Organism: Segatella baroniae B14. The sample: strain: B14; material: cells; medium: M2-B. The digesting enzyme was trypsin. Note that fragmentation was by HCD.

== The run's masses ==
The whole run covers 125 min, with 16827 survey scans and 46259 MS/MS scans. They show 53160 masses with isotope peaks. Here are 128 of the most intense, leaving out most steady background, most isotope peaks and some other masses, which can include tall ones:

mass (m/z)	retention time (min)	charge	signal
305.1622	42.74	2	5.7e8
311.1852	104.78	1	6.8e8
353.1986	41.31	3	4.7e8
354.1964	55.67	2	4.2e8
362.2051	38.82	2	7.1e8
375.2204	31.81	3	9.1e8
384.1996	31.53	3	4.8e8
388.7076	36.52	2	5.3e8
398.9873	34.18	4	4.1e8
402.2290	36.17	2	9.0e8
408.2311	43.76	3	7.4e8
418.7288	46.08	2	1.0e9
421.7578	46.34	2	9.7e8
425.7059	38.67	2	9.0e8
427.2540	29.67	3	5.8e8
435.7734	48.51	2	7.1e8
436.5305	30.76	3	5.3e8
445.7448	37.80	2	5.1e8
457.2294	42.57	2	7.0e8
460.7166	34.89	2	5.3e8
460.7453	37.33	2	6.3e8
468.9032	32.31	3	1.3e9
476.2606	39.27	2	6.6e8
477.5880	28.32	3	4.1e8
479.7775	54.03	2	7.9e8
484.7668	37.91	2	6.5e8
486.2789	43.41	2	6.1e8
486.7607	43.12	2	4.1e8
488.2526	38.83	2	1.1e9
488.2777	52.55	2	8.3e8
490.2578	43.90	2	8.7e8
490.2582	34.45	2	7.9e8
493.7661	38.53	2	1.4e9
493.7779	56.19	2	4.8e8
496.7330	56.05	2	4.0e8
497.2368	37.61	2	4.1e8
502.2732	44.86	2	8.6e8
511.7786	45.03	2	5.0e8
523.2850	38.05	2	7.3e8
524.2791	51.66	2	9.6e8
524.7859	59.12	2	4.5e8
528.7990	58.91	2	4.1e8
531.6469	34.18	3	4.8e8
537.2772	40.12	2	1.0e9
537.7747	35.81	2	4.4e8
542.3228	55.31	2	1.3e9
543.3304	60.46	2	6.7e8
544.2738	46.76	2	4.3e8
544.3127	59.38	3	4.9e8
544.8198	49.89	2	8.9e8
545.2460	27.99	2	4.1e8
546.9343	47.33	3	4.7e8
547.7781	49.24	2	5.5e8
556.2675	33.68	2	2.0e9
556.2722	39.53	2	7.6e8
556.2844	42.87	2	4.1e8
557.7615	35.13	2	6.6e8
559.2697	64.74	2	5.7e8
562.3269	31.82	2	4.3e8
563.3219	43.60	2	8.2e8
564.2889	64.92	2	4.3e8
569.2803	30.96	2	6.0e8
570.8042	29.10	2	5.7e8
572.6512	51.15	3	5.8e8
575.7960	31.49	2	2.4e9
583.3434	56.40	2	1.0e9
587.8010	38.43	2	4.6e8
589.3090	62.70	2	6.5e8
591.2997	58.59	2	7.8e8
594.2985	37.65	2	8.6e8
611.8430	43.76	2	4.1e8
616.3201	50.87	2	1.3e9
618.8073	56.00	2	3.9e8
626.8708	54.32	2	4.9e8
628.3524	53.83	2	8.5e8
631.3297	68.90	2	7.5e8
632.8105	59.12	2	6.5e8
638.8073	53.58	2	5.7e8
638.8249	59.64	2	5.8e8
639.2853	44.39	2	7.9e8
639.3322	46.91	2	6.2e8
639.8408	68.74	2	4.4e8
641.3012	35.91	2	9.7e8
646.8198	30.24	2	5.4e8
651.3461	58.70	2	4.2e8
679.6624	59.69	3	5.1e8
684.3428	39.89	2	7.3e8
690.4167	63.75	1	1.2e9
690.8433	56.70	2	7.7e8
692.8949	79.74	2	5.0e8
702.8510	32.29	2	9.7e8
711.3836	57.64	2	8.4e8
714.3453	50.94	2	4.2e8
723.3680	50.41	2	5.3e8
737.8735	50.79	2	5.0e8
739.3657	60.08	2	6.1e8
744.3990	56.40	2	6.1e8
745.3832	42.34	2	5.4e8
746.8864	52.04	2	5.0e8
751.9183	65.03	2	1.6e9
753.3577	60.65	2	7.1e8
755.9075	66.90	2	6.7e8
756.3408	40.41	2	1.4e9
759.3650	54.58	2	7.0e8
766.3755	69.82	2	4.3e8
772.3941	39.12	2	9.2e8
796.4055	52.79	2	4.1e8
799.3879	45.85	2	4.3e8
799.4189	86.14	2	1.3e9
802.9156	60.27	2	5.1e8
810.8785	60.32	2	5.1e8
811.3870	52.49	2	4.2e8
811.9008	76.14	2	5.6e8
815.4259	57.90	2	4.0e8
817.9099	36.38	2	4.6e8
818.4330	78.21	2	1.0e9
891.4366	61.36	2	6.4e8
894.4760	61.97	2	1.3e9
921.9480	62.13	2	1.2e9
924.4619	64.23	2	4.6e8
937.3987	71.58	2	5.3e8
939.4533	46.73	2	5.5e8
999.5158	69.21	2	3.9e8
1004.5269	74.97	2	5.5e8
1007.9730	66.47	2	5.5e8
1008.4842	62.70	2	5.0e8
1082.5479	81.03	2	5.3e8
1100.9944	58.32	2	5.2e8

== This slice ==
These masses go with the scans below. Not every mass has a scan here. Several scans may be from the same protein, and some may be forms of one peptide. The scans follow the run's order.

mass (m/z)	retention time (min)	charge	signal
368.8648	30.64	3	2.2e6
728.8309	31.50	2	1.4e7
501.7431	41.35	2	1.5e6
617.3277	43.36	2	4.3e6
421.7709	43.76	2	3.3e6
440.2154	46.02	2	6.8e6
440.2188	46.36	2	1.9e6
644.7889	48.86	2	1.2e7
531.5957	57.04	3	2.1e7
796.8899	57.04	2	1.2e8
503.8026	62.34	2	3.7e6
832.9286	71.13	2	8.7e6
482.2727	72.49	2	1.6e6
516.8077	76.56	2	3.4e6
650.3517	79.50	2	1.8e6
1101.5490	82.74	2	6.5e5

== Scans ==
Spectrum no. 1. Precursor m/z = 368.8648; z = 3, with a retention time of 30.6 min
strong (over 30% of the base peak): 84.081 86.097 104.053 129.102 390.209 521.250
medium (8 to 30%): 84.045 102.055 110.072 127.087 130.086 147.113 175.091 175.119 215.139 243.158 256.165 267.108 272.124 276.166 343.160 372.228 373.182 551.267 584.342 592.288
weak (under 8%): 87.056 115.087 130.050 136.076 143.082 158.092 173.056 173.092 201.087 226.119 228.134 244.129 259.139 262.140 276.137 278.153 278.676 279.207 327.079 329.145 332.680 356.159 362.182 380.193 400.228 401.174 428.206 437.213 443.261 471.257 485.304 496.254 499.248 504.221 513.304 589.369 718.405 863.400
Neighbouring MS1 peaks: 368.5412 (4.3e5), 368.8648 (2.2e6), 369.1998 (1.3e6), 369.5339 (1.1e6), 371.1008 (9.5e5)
Call: IKDGVAMNTR [near certain, 99%]
Source protein: Putative chorismate binding enzyme (PBR_0201, D8DV43, Segatella baroniae)
Annotation:
imm. K-17: 84.081
imm. L/I: 86.097
imm. N: 87.056
imm. M: 104.053
y1-17: 158.092
int(DG): 173.056
y1: 175.119
int(GVA): 228.134
int(KD): 244.129
y2-17: 259.139
int(DGV): 272.124
y2: 276.166
int(DGVA): 343.160
y3-17: 373.182
y3: 390.209
y9(2+): 496.254
y4-17: 504.221
b5: 513.304
y4: 521.250
b6: 584.342
y5: 592.288
y8: 863.400

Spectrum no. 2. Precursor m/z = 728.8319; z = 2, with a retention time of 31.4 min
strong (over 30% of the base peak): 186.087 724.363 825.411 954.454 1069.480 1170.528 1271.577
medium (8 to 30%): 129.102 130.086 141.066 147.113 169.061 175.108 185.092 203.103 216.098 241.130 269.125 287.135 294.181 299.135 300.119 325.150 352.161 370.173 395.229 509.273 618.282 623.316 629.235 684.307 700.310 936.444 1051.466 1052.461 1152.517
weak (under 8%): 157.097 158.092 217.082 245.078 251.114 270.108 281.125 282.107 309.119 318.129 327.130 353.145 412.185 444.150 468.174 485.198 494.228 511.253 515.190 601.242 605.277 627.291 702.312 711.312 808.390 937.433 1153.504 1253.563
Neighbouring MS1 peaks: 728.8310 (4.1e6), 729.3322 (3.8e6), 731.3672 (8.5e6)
Call: ANTTDETTNNTFK [near certain, 99%]
Source protein: Uncharacterized protein (PBR_2875, D8DTC2, Segatella baroniae)
Annotation:
y1-18: 129.102
y1-17: 130.086
y1: 147.113
a2: 158.092
b2-17: 169.061
int(TT-28): 175.108
int(TT-18): 185.092
b2: 186.087
int(TT): 203.103
int(NT): 216.098
int(TD): 217.082
int(DE): 245.078
b3-18: 269.125
b3-17: 270.108
b3: 287.135
y2: 294.181
int(TTD-18): 300.119
int(TTD): 318.129
b4-18: 370.173
y3: 395.229
b5-18: 485.198
y4: 509.273
y5: 623.316
y11-18(2+): 627.291
y12-18(2+): 684.307
y6: 724.363
y7-17: 808.390
y7: 825.411
y8-18: 936.444
y8-17: 937.433
y8: 954.454
y9-18: 1051.466
y9-17: 1052.461
y9: 1069.480
y10-18: 1152.517
y10-17: 1153.504
y10: 1170.528
y11-18: 1253.563
y11: 1271.577

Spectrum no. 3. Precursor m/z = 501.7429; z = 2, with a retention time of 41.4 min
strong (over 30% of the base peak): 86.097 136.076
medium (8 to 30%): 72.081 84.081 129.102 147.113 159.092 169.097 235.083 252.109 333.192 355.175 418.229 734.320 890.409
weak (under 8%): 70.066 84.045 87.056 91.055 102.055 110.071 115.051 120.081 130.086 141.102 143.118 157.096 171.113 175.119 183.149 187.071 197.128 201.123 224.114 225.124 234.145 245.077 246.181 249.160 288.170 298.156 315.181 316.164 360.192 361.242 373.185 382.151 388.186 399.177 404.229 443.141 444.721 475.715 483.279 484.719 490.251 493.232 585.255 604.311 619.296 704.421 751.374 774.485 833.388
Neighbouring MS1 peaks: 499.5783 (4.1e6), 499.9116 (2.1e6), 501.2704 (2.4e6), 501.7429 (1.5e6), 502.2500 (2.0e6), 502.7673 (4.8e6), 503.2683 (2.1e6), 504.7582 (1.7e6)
Call: NHFWPSSK [near certain, 99%]
Source protein: Putative chorismate binding enzyme (PBR_0201, D8DV43, Segatella baroniae)
Annotation:
imm. P: 70.066
imm. K-17: 84.081
a1: 87.056
imm. H: 110.071
imm. F: 120.081
y1-18: 129.102
y1-17: 130.086
y1: 147.113
imm. W: 159.092
a2: 224.114
y2: 234.145
b2-17: 235.083
b2: 252.109
b3-17: 382.151
b3: 399.177
y4: 418.229
y7(2+): 444.721
precursor-17(2+): 493.232
b4: 585.255
y5: 604.311
y6: 751.374

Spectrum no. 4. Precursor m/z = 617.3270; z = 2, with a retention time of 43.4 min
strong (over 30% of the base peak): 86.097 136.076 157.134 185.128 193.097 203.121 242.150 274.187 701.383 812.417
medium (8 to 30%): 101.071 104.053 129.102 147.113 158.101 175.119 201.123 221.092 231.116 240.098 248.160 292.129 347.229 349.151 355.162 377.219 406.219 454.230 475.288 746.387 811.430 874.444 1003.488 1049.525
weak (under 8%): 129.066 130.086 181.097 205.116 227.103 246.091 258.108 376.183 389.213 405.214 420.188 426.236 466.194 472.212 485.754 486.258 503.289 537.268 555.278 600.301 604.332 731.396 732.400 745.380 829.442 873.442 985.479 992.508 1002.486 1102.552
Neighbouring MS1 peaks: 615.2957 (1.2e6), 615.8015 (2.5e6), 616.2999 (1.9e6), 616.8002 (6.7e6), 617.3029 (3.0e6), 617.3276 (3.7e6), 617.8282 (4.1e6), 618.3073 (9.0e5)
Call: ALGYQPEQVTK [near certain, 99%]
Source protein: Putative rubredoxin (PBR_1263, D8DTL2, Segatella baroniae)
Annotation:
imm. L/I: 86.097
imm. Q: 101.071
y1-18: 129.102
y1-17: 130.086
imm. Y: 136.076
y1: 147.113
a2: 157.134
b2: 185.128
int(GY-28): 193.097
int(VT): 201.123
int(GY): 221.092
int(PE): 227.103
int(EQ-18): 240.098
b3: 242.150
y2: 248.160
int(EQ): 258.108
int(YQ): 292.129
y3: 347.229
int(GYQ): 349.151
int(QPE): 355.162
a4: 377.219
b4: 405.214
y7-18(2+): 406.219
int(PEQV): 454.230
y4: 475.288
int(PEQVT): 555.278
y5: 604.332
y6: 701.383
y7-18: 811.430
y7-17: 812.417
y7: 829.442
y8: 992.508
y9: 1049.525

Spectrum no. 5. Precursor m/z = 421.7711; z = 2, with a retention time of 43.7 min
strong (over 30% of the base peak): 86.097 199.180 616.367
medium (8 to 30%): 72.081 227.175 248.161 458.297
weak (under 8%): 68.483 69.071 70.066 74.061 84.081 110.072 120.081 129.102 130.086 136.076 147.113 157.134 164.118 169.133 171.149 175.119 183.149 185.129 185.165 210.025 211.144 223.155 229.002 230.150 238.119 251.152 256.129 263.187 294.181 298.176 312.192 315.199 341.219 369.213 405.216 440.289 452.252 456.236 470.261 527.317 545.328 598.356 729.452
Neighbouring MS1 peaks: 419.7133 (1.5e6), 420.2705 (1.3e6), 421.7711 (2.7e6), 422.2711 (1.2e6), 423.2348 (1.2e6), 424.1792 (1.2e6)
Call: IIASPITK [near certain, 99%]
Source protein: Putative chorismate binding enzyme (PBR_0201, D8DV43, Segatella baroniae)
Annotation:
imm. P: 70.066
imm. T: 74.061
imm. K-17: 84.081
imm. L/I: 86.097
y1-18: 129.102
y1-17: 130.086
y1: 147.113
int(IA-28): 157.134
int(PI-28): 183.149
int(IA): 185.129
a2: 199.180
int(PI): 211.144
b2: 227.175
y2-18: 230.150
int(ASP-18): 238.119
y2: 248.161
int(ASP): 256.129
int(PIT-18): 294.181
int(SPI): 298.176
int(PIT): 312.192
int(IASP): 369.213
y4-18: 440.289
y4: 458.297
y5-18: 527.317
y5: 545.328
y6-18: 598.356
y6: 616.367
y7: 729.452

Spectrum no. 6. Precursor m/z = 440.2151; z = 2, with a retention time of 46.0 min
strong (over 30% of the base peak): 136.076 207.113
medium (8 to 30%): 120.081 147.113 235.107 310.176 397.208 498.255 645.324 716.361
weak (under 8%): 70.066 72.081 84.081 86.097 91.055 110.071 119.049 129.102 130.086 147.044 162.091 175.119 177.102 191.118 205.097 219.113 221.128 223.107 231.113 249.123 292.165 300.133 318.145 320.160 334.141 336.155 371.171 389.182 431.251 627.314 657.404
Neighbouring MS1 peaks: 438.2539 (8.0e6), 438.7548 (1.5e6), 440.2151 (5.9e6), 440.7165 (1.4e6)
Call: YAFTSYK [near certain, 99%]
Source protein: Uncharacterized protein (PBR_2875, D8DTC2, Segatella baroniae)
Annotation:
imm. K-17: 84.081
imm. F: 120.081
y1-18: 129.102
y1-17: 130.086
imm. Y: 136.076
y1: 147.113
int(AF-28): 191.118
a2: 207.113
int(AF): 219.113
int(FT-28): 221.128
int(FT-18): 231.113
b2: 235.107
int(FT): 249.123
y2-18: 292.165
y2: 310.176
int(FTS-18): 318.145
int(AFT): 320.160
int(FTS): 336.155
y3: 397.208
y4: 498.255
y5-18: 627.314
y5: 645.324
y6: 716.361

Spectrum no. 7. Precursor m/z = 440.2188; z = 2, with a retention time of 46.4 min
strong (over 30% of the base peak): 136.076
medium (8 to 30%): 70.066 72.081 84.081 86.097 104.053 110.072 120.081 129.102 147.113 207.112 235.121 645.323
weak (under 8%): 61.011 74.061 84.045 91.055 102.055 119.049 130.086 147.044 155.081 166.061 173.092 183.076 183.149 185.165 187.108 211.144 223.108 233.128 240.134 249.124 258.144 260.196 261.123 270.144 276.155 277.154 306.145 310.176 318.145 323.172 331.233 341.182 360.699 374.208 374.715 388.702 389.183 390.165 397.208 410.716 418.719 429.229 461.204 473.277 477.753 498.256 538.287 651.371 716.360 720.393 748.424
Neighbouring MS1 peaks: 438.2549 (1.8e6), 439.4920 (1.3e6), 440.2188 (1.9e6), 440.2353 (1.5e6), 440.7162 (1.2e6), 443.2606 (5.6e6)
The same precursor as scan 6 and at about the same time. Recurring here: scan 6's y1, y2, y3, y4, y5 and y6.
Call: YAFTSYK [very likely, 90%]
Source protein: Uncharacterized protein (PBR_2875, D8DTC2, Segatella baroniae)
Annotation:
imm. T: 74.061
imm. K-17: 84.081
imm. F: 120.081
y1-18: 129.102
y1-17: 130.086
imm. Y: 136.076
y1: 147.113
a2: 207.112
int(FT): 249.124
y2: 310.176
y3: 397.208
y4: 498.256
y5: 645.323
y6: 716.360

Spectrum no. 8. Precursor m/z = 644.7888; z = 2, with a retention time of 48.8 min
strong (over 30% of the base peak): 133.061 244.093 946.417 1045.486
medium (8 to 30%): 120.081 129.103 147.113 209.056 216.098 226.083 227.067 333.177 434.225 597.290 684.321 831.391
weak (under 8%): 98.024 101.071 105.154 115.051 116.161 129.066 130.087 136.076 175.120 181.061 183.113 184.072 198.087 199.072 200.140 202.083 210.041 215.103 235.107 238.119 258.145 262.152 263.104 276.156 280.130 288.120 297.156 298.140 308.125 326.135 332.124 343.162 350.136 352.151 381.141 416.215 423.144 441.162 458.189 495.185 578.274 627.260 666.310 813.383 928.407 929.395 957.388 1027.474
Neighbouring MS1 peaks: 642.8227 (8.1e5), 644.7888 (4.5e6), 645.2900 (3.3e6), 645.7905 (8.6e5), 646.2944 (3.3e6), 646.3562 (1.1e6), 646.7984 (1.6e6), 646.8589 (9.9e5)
Call: DQVDFSYTGEK [near certain, 99%]
Source protein: Uncharacterized protein (PBR_2875, D8DTC2, Segatella baroniae)
Annotation:
imm. Q: 101.071
imm. F: 120.081
y1-18: 129.103
y1-17: 130.087
imm. Y: 136.076
y1: 147.113
int(VD): 215.103
a2: 216.098
b2-18: 226.083
b2-17: 227.067
int(FS): 235.107
b2: 244.093
y2-18: 258.145
int(DF): 263.104
y2: 276.156
int(TGE): 288.120
b3-17: 326.135
int(DFS-18): 332.124
y3: 333.177
b3: 343.162
int(DFS): 350.136
int(SYT): 352.151
y4-18: 416.215
y4: 434.225
b4-17: 441.162
b4: 458.189
y10-18(2+): 578.274
y5: 597.290
y6-18: 666.310
y6: 684.321
y7-18: 813.383
y7: 831.391
y8-18: 928.407
y8-17: 929.395
y8: 946.417
y9-18: 1027.474
y9: 1045.486

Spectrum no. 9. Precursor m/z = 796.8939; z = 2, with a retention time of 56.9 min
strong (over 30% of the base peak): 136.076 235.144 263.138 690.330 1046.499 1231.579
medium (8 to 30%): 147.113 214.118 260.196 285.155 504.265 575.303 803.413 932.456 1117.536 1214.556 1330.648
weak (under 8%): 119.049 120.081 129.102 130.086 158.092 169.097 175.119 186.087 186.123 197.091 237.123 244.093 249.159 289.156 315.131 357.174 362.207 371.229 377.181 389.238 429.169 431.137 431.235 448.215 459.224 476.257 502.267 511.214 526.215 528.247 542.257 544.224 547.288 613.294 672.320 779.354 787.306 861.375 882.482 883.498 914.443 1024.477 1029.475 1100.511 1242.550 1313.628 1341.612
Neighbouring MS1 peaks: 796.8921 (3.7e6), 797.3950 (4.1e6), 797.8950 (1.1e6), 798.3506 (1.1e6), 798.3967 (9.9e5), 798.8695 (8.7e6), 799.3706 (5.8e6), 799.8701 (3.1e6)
Call: VYVNANEIDADELK [near certain, 99%]
Source protein: Putative rubredoxin (PBR_1263, D8DTL2, Segatella baroniae)
Annotation:
y1-18: 129.102
y1-17: 130.086
imm. Y: 136.076
y1: 147.113
int(NA-28): 158.092
int(NA): 186.087
int(VN-28): 186.123
int(VN): 214.118
a2: 235.144
int(NE): 244.093
y2: 260.196
b2: 263.138
int(VNA): 285.155
int(ANE): 315.131
int(NEI): 357.174
b3: 362.207
y3-18: 371.229
int(YVN): 377.181
y3: 389.238
int(NANE): 429.169
int(DADE): 431.137
int(YVNA): 448.215
b4-17: 459.224
y4: 504.265
b5: 547.288
y5: 575.303
y6-18: 672.320
y6: 690.330
y7: 803.413
y8-18: 914.443
y8: 932.456
y9-17: 1029.475
y9: 1046.499
y10-17: 1100.511
y10: 1117.536
y11-17: 1214.556
y11: 1231.579
y12-17: 1313.628
y12: 1330.648

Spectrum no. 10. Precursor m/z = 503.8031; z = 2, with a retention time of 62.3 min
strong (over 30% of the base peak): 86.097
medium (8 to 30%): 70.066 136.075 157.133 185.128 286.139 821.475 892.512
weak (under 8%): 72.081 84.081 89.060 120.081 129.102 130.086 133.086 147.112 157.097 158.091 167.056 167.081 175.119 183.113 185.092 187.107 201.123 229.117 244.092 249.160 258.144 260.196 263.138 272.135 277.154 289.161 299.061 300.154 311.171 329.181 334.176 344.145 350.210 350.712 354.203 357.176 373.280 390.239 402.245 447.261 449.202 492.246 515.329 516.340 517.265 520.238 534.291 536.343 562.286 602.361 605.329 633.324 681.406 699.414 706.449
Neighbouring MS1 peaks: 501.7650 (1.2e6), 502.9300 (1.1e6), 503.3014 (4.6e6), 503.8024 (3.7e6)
Call: IADGIYLIK as its M+1 isotope [near certain, 99%]
Source protein: Putative rubredoxin (PBR_1263, D8DTL2, Segatella baroniae)
Annotation:
imm. K-17: 84.081
imm. L/I: 86.097
y1-18: 129.102
y1-17: 130.086
imm. Y: 136.075
y1: 147.112
a2: 157.133
b2: 185.128
int(ADG): 244.092
int(IY-28): 249.160
y2: 260.196
int(IY): 277.154
int(DGI): 286.139
b3: 300.154
a4: 329.181
int(GIY): 334.176
b4: 357.176
y3: 373.280
int(IYL): 390.239
int(GIYL): 447.261
int(DGIY): 449.202
y4: 536.343
a6: 605.329
b6: 633.324
y6: 706.449
y7: 821.475
y8: 892.512

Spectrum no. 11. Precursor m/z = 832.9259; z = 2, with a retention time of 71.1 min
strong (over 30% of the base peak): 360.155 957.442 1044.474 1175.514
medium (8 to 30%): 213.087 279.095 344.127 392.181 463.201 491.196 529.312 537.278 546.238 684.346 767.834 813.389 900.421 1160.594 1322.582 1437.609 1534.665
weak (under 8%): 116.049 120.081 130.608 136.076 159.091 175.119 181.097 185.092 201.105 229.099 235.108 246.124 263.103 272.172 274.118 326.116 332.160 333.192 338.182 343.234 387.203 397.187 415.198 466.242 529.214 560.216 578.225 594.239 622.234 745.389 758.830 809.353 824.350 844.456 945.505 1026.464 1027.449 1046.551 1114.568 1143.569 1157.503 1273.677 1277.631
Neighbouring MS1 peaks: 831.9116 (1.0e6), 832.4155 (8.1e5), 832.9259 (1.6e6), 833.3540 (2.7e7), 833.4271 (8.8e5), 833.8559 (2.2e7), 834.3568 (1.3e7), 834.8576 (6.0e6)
Call: YDIINTTVTDPVWK [very likely, 90%]
Source protein: Uncharacterized protein (PBR_2875, D8DTC2, Segatella baroniae)
Annotation:
imm. Y: 136.076
imm. W: 159.091
b2: 279.095
y2: 333.192
b3: 392.181
y4: 529.312
y6: 745.389
y7: 844.456
y8: 945.505
y9: 1046.551
y10-17: 1143.569
y10: 1160.594
y11: 1273.677
Likely co-fragmented peptide: MPDFMSGSEFAQYR/2 at m/z 833.35, with y1 175.119, b2 229.099, y2 338.182, b3 344.127, y3 466.242, b4 491.196, y4 537.278, b5 622.234, y5 684.346, y6 813.389, y7 900.421, y8 957.442, y9 1044.474, y10 1175.514, y11 1322.582, y12 1437.609, y13 1534.665

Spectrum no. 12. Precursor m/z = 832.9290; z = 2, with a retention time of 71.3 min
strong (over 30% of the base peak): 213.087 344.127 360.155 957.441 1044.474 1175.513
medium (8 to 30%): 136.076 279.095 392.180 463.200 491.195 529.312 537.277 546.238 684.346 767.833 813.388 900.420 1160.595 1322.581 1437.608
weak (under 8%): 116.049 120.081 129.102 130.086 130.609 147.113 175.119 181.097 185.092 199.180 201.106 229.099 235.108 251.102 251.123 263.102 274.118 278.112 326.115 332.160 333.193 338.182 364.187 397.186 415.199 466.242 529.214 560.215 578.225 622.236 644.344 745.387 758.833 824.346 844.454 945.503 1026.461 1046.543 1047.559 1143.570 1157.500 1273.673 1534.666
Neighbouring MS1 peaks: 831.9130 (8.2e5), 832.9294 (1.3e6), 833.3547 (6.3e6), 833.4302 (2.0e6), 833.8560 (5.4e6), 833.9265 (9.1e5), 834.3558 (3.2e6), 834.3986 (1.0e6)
Same precursor as scan 11 and at about the same time. Shared peaks include scan 11's y2, y4, y6, y7, y8, y9, y10 and y11.
Call: YDIINTTVTDPVWK [near certain, 99%]
Source protein: Uncharacterized protein (PBR_2875, D8DTC2, Segatella baroniae)
Annotation:
y1-18: 129.102
y1-17: 130.086
imm. Y: 136.076
y1: 147.113
a2: 251.102
b2: 279.095
y2: 333.193
a3: 364.187
b3: 392.180
y4: 529.312
y5: 644.344
y6: 745.387
y7: 844.454
y8: 945.503
y9: 1046.543
y10-17: 1143.570
y10: 1160.595
y11: 1273.673
Likely co-fragmented peptide: MPDFMSGSEFAQYR/2 at m/z 833.35, with y1 175.119, b2 229.099, y2 338.182, b3 344.127, y3 466.242, b4 491.195, y4 537.277, b5 622.236, y5 684.346, y6 813.388, y7 900.420, y8 957.441, y9 1044.474, y10 1175.513, y11 1322.581, y12 1437.608, y13 1534.666

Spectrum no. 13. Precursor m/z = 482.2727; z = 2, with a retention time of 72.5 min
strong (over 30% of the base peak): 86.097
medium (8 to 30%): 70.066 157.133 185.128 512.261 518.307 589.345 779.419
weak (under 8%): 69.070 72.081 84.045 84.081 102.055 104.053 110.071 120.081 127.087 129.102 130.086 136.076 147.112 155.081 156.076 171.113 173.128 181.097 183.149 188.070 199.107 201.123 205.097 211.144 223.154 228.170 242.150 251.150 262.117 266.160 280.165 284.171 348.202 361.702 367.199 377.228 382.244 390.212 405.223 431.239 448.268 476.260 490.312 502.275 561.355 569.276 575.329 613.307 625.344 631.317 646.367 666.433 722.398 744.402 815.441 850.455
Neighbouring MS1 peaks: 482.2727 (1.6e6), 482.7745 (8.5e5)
Call: IAGPLHLGW [near certain, 99%]
Source protein: Uncharacterized protein (PBR_2875, D8DTC2, Segatella baroniae)
Annotation:
imm. P: 70.066
imm. L/I: 86.097
imm. H: 110.071
int(GP-28): 127.087
int(GP): 155.081
a2: 157.133
int(LG): 171.113
int(PL-28): 183.149
b2: 185.128
y1: 205.097
int(PL): 211.144
int(LH-28): 223.154
b3: 242.150
int(LH): 251.150
y2: 262.117
int(PLH): 348.202
y6(2+): 361.702
y7(2+): 390.212
int(GPLH): 405.223
y4: 512.261
int(PLHLG): 518.307
b6: 589.345
y5: 625.344
y6: 722.398
y7: 779.419
y8: 850.455

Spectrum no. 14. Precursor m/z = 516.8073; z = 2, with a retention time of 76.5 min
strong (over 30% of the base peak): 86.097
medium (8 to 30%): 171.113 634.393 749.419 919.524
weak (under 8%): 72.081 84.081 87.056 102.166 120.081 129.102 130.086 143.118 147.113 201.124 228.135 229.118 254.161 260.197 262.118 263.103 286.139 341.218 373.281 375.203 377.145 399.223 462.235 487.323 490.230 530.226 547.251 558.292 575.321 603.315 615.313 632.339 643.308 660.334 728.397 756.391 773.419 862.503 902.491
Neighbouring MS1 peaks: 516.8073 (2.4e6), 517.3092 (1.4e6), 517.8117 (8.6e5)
Call: IGIDFNLLK [near certain, 99%]
Source protein: Uncharacterized protein (PBR_2875, D8DTC2, Segatella baroniae)
Annotation:
imm. K-17: 84.081
imm. L/I: 86.097
imm. N: 87.056
imm. F: 120.081
y1-18: 129.102
y1-17: 130.086
a2: 143.118
y1: 147.113
b2: 171.113
int(ID-28): 201.124
int(NL): 228.135
int(ID): 229.118
y2: 260.197
int(FN): 262.118
int(DF): 263.103
int(GID): 286.139
int(NLL): 341.218
y3: 373.281
int(FNL): 375.203
int(DFN): 377.145
b4: 399.223
y4: 487.323
int(IDFN): 490.230
a6: 632.339
y5: 634.393
b6-17: 643.308
b6: 660.334
y6: 749.419
b7-17: 756.391
b7: 773.419
y7: 862.503
y8-17: 902.491
y8: 919.524

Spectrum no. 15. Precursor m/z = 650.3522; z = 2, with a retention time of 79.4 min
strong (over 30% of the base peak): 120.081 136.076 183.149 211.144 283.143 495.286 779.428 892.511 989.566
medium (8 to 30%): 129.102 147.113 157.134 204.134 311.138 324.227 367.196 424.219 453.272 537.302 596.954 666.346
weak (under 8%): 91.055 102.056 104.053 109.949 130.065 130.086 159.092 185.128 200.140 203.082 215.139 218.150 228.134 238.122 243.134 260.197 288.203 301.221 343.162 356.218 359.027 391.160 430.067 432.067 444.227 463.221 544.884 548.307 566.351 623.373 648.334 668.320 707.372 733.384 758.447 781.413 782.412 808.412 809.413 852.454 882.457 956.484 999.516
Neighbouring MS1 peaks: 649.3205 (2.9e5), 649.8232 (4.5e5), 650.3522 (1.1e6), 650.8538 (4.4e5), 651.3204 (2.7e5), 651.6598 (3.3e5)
Call: YFPILELGYGK [near certain, 99%]
Source protein: Uncharacterized protein (PBR_2875, D8DTC2, Segatella baroniae)
Annotation:
imm. E: 102.056
imm. F: 120.081
y1-18: 129.102
y1-17: 130.086
imm. Y: 136.076
y1: 147.113
int(PI-28): 183.149
y2: 204.134
int(PI): 211.144
int(LE-28): 215.139
int(LE): 243.134
a2: 283.143
b2: 311.138
int(PIL): 324.227
int(ILE): 356.218
y3: 367.196
y4: 424.219
int(PILE): 453.272
int(ELGY): 463.221
y9(2+): 495.286
y5: 537.302
int(PILEL): 566.351
int(PILELG): 623.373
y6-18: 648.334
y6: 666.346
y7: 779.428
y8: 892.511
y9: 989.566

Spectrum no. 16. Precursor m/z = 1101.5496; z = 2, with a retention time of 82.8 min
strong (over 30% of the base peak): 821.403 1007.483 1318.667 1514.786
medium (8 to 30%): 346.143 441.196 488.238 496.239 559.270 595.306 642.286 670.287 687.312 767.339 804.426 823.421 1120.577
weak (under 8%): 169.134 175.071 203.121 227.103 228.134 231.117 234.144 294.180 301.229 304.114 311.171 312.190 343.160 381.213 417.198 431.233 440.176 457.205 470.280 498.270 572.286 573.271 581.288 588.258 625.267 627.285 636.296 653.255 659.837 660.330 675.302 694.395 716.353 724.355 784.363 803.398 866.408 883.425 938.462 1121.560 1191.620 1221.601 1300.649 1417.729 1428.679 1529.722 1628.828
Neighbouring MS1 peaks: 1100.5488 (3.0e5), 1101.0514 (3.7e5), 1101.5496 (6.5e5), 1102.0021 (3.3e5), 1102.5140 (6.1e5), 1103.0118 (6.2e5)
Call: VMDLNNPVPTIWPEVDFSK as its M+1 isotope [near certain, 99%]
Source protein: Putative rubredoxin (PBR_1263, D8DTL2, Segatella baroniae)
Annotation:
a2: 203.121
int(PE): 227.103
int(LN): 228.134
b2: 231.117
y2: 234.144
int(PVP): 294.180
int(NPV): 311.171
int(PTI): 312.190
int(DLN): 343.160
b3: 346.143
y3: 381.213
int(PEVD): 441.196
int(DLNN): 457.205
y4: 496.239
int(PTIW): 498.270
b5: 573.271
y5: 595.306
y11(2+): 659.837
b6-17: 670.287
int(PEVDFS): 675.302
b6: 687.312
int(PVPTIW): 694.395
y6: 724.355
b7-17: 767.339
b7: 784.363
y7-18: 803.398
y7: 821.403
b8-17: 866.408
b8: 883.425
y8: 1007.483
y9: 1120.577
y10: 1221.601
y11-18: 1300.649
y11: 1318.667
y12: 1417.729
y13: 1514.786
y14: 1628.828

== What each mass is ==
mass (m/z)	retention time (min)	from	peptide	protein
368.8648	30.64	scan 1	IKDGVAMNTR	Putative chorismate binding enzyme (D8DV43)
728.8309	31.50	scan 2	ANTTDETTNNTFK	Uncharacterized protein (D8DTC2)
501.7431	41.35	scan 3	NHFWPSSK	Putative chorismate binding enzyme (D8DV43)
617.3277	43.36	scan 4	ALGYQPEQVTK	Putative rubredoxin (D8DTL2)
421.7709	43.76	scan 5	IIASPITK	Putative chorismate binding enzyme (D8DV43)
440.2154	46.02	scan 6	YAFTSYK	Uncharacterized protein (D8DTC2)
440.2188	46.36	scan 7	YAFTSYK	Uncharacterized protein (D8DTC2)
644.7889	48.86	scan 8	DQVDFSYTGEK	Uncharacterized protein (D8DTC2)
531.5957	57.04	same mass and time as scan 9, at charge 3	VYVNANEIDADELK	Putative rubredoxin (D8DTL2)
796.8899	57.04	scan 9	VYVNANEIDADELK	Putative rubredoxin (D8DTL2)
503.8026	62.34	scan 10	IADGIYLIK as its M+1 isotope	Putative rubredoxin (D8DTL2)
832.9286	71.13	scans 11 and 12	YDIINTTVTDPVWK	Uncharacterized protein (D8DTC2)
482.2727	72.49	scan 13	IAGPLHLGW	Uncharacterized protein (D8DTC2)
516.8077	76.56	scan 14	IGIDFNLLK	Uncharacterized protein (D8DTC2)
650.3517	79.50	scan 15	YFPILELGYGK	Uncharacterized protein (D8DTC2)
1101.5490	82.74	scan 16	VMDLNNPVPTIWPEVDFSK as its M+1 isotope	Putative rubredoxin (D8DTL2)

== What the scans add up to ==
- Scans 1, 3 and 5: 3 peptides of Putative chorismate binding enzyme (PBR_0201, D8DV43, Segatella baroniae). These scans cover residues 10-19, 30-37 and 161-168 of its 203 residues.
- Scans 2, 6, 7, 8, 11, 12, 13, 14 and 15: 7 peptides of Uncharacterized protein (PBR_2875, D8DTC2, Segatella baroniae). These scans cover residues 80-103, 111-119, 133-164 and 180-188 of its 230 residues.
- Scans 4, 9, 10 and 16: 4 peptides of Putative rubredoxin (PBR_1263, D8DTL2, Segatella baroniae). These scans cover residues 87-97, 119-132, 156-164 and 247-265 of its 314 residues.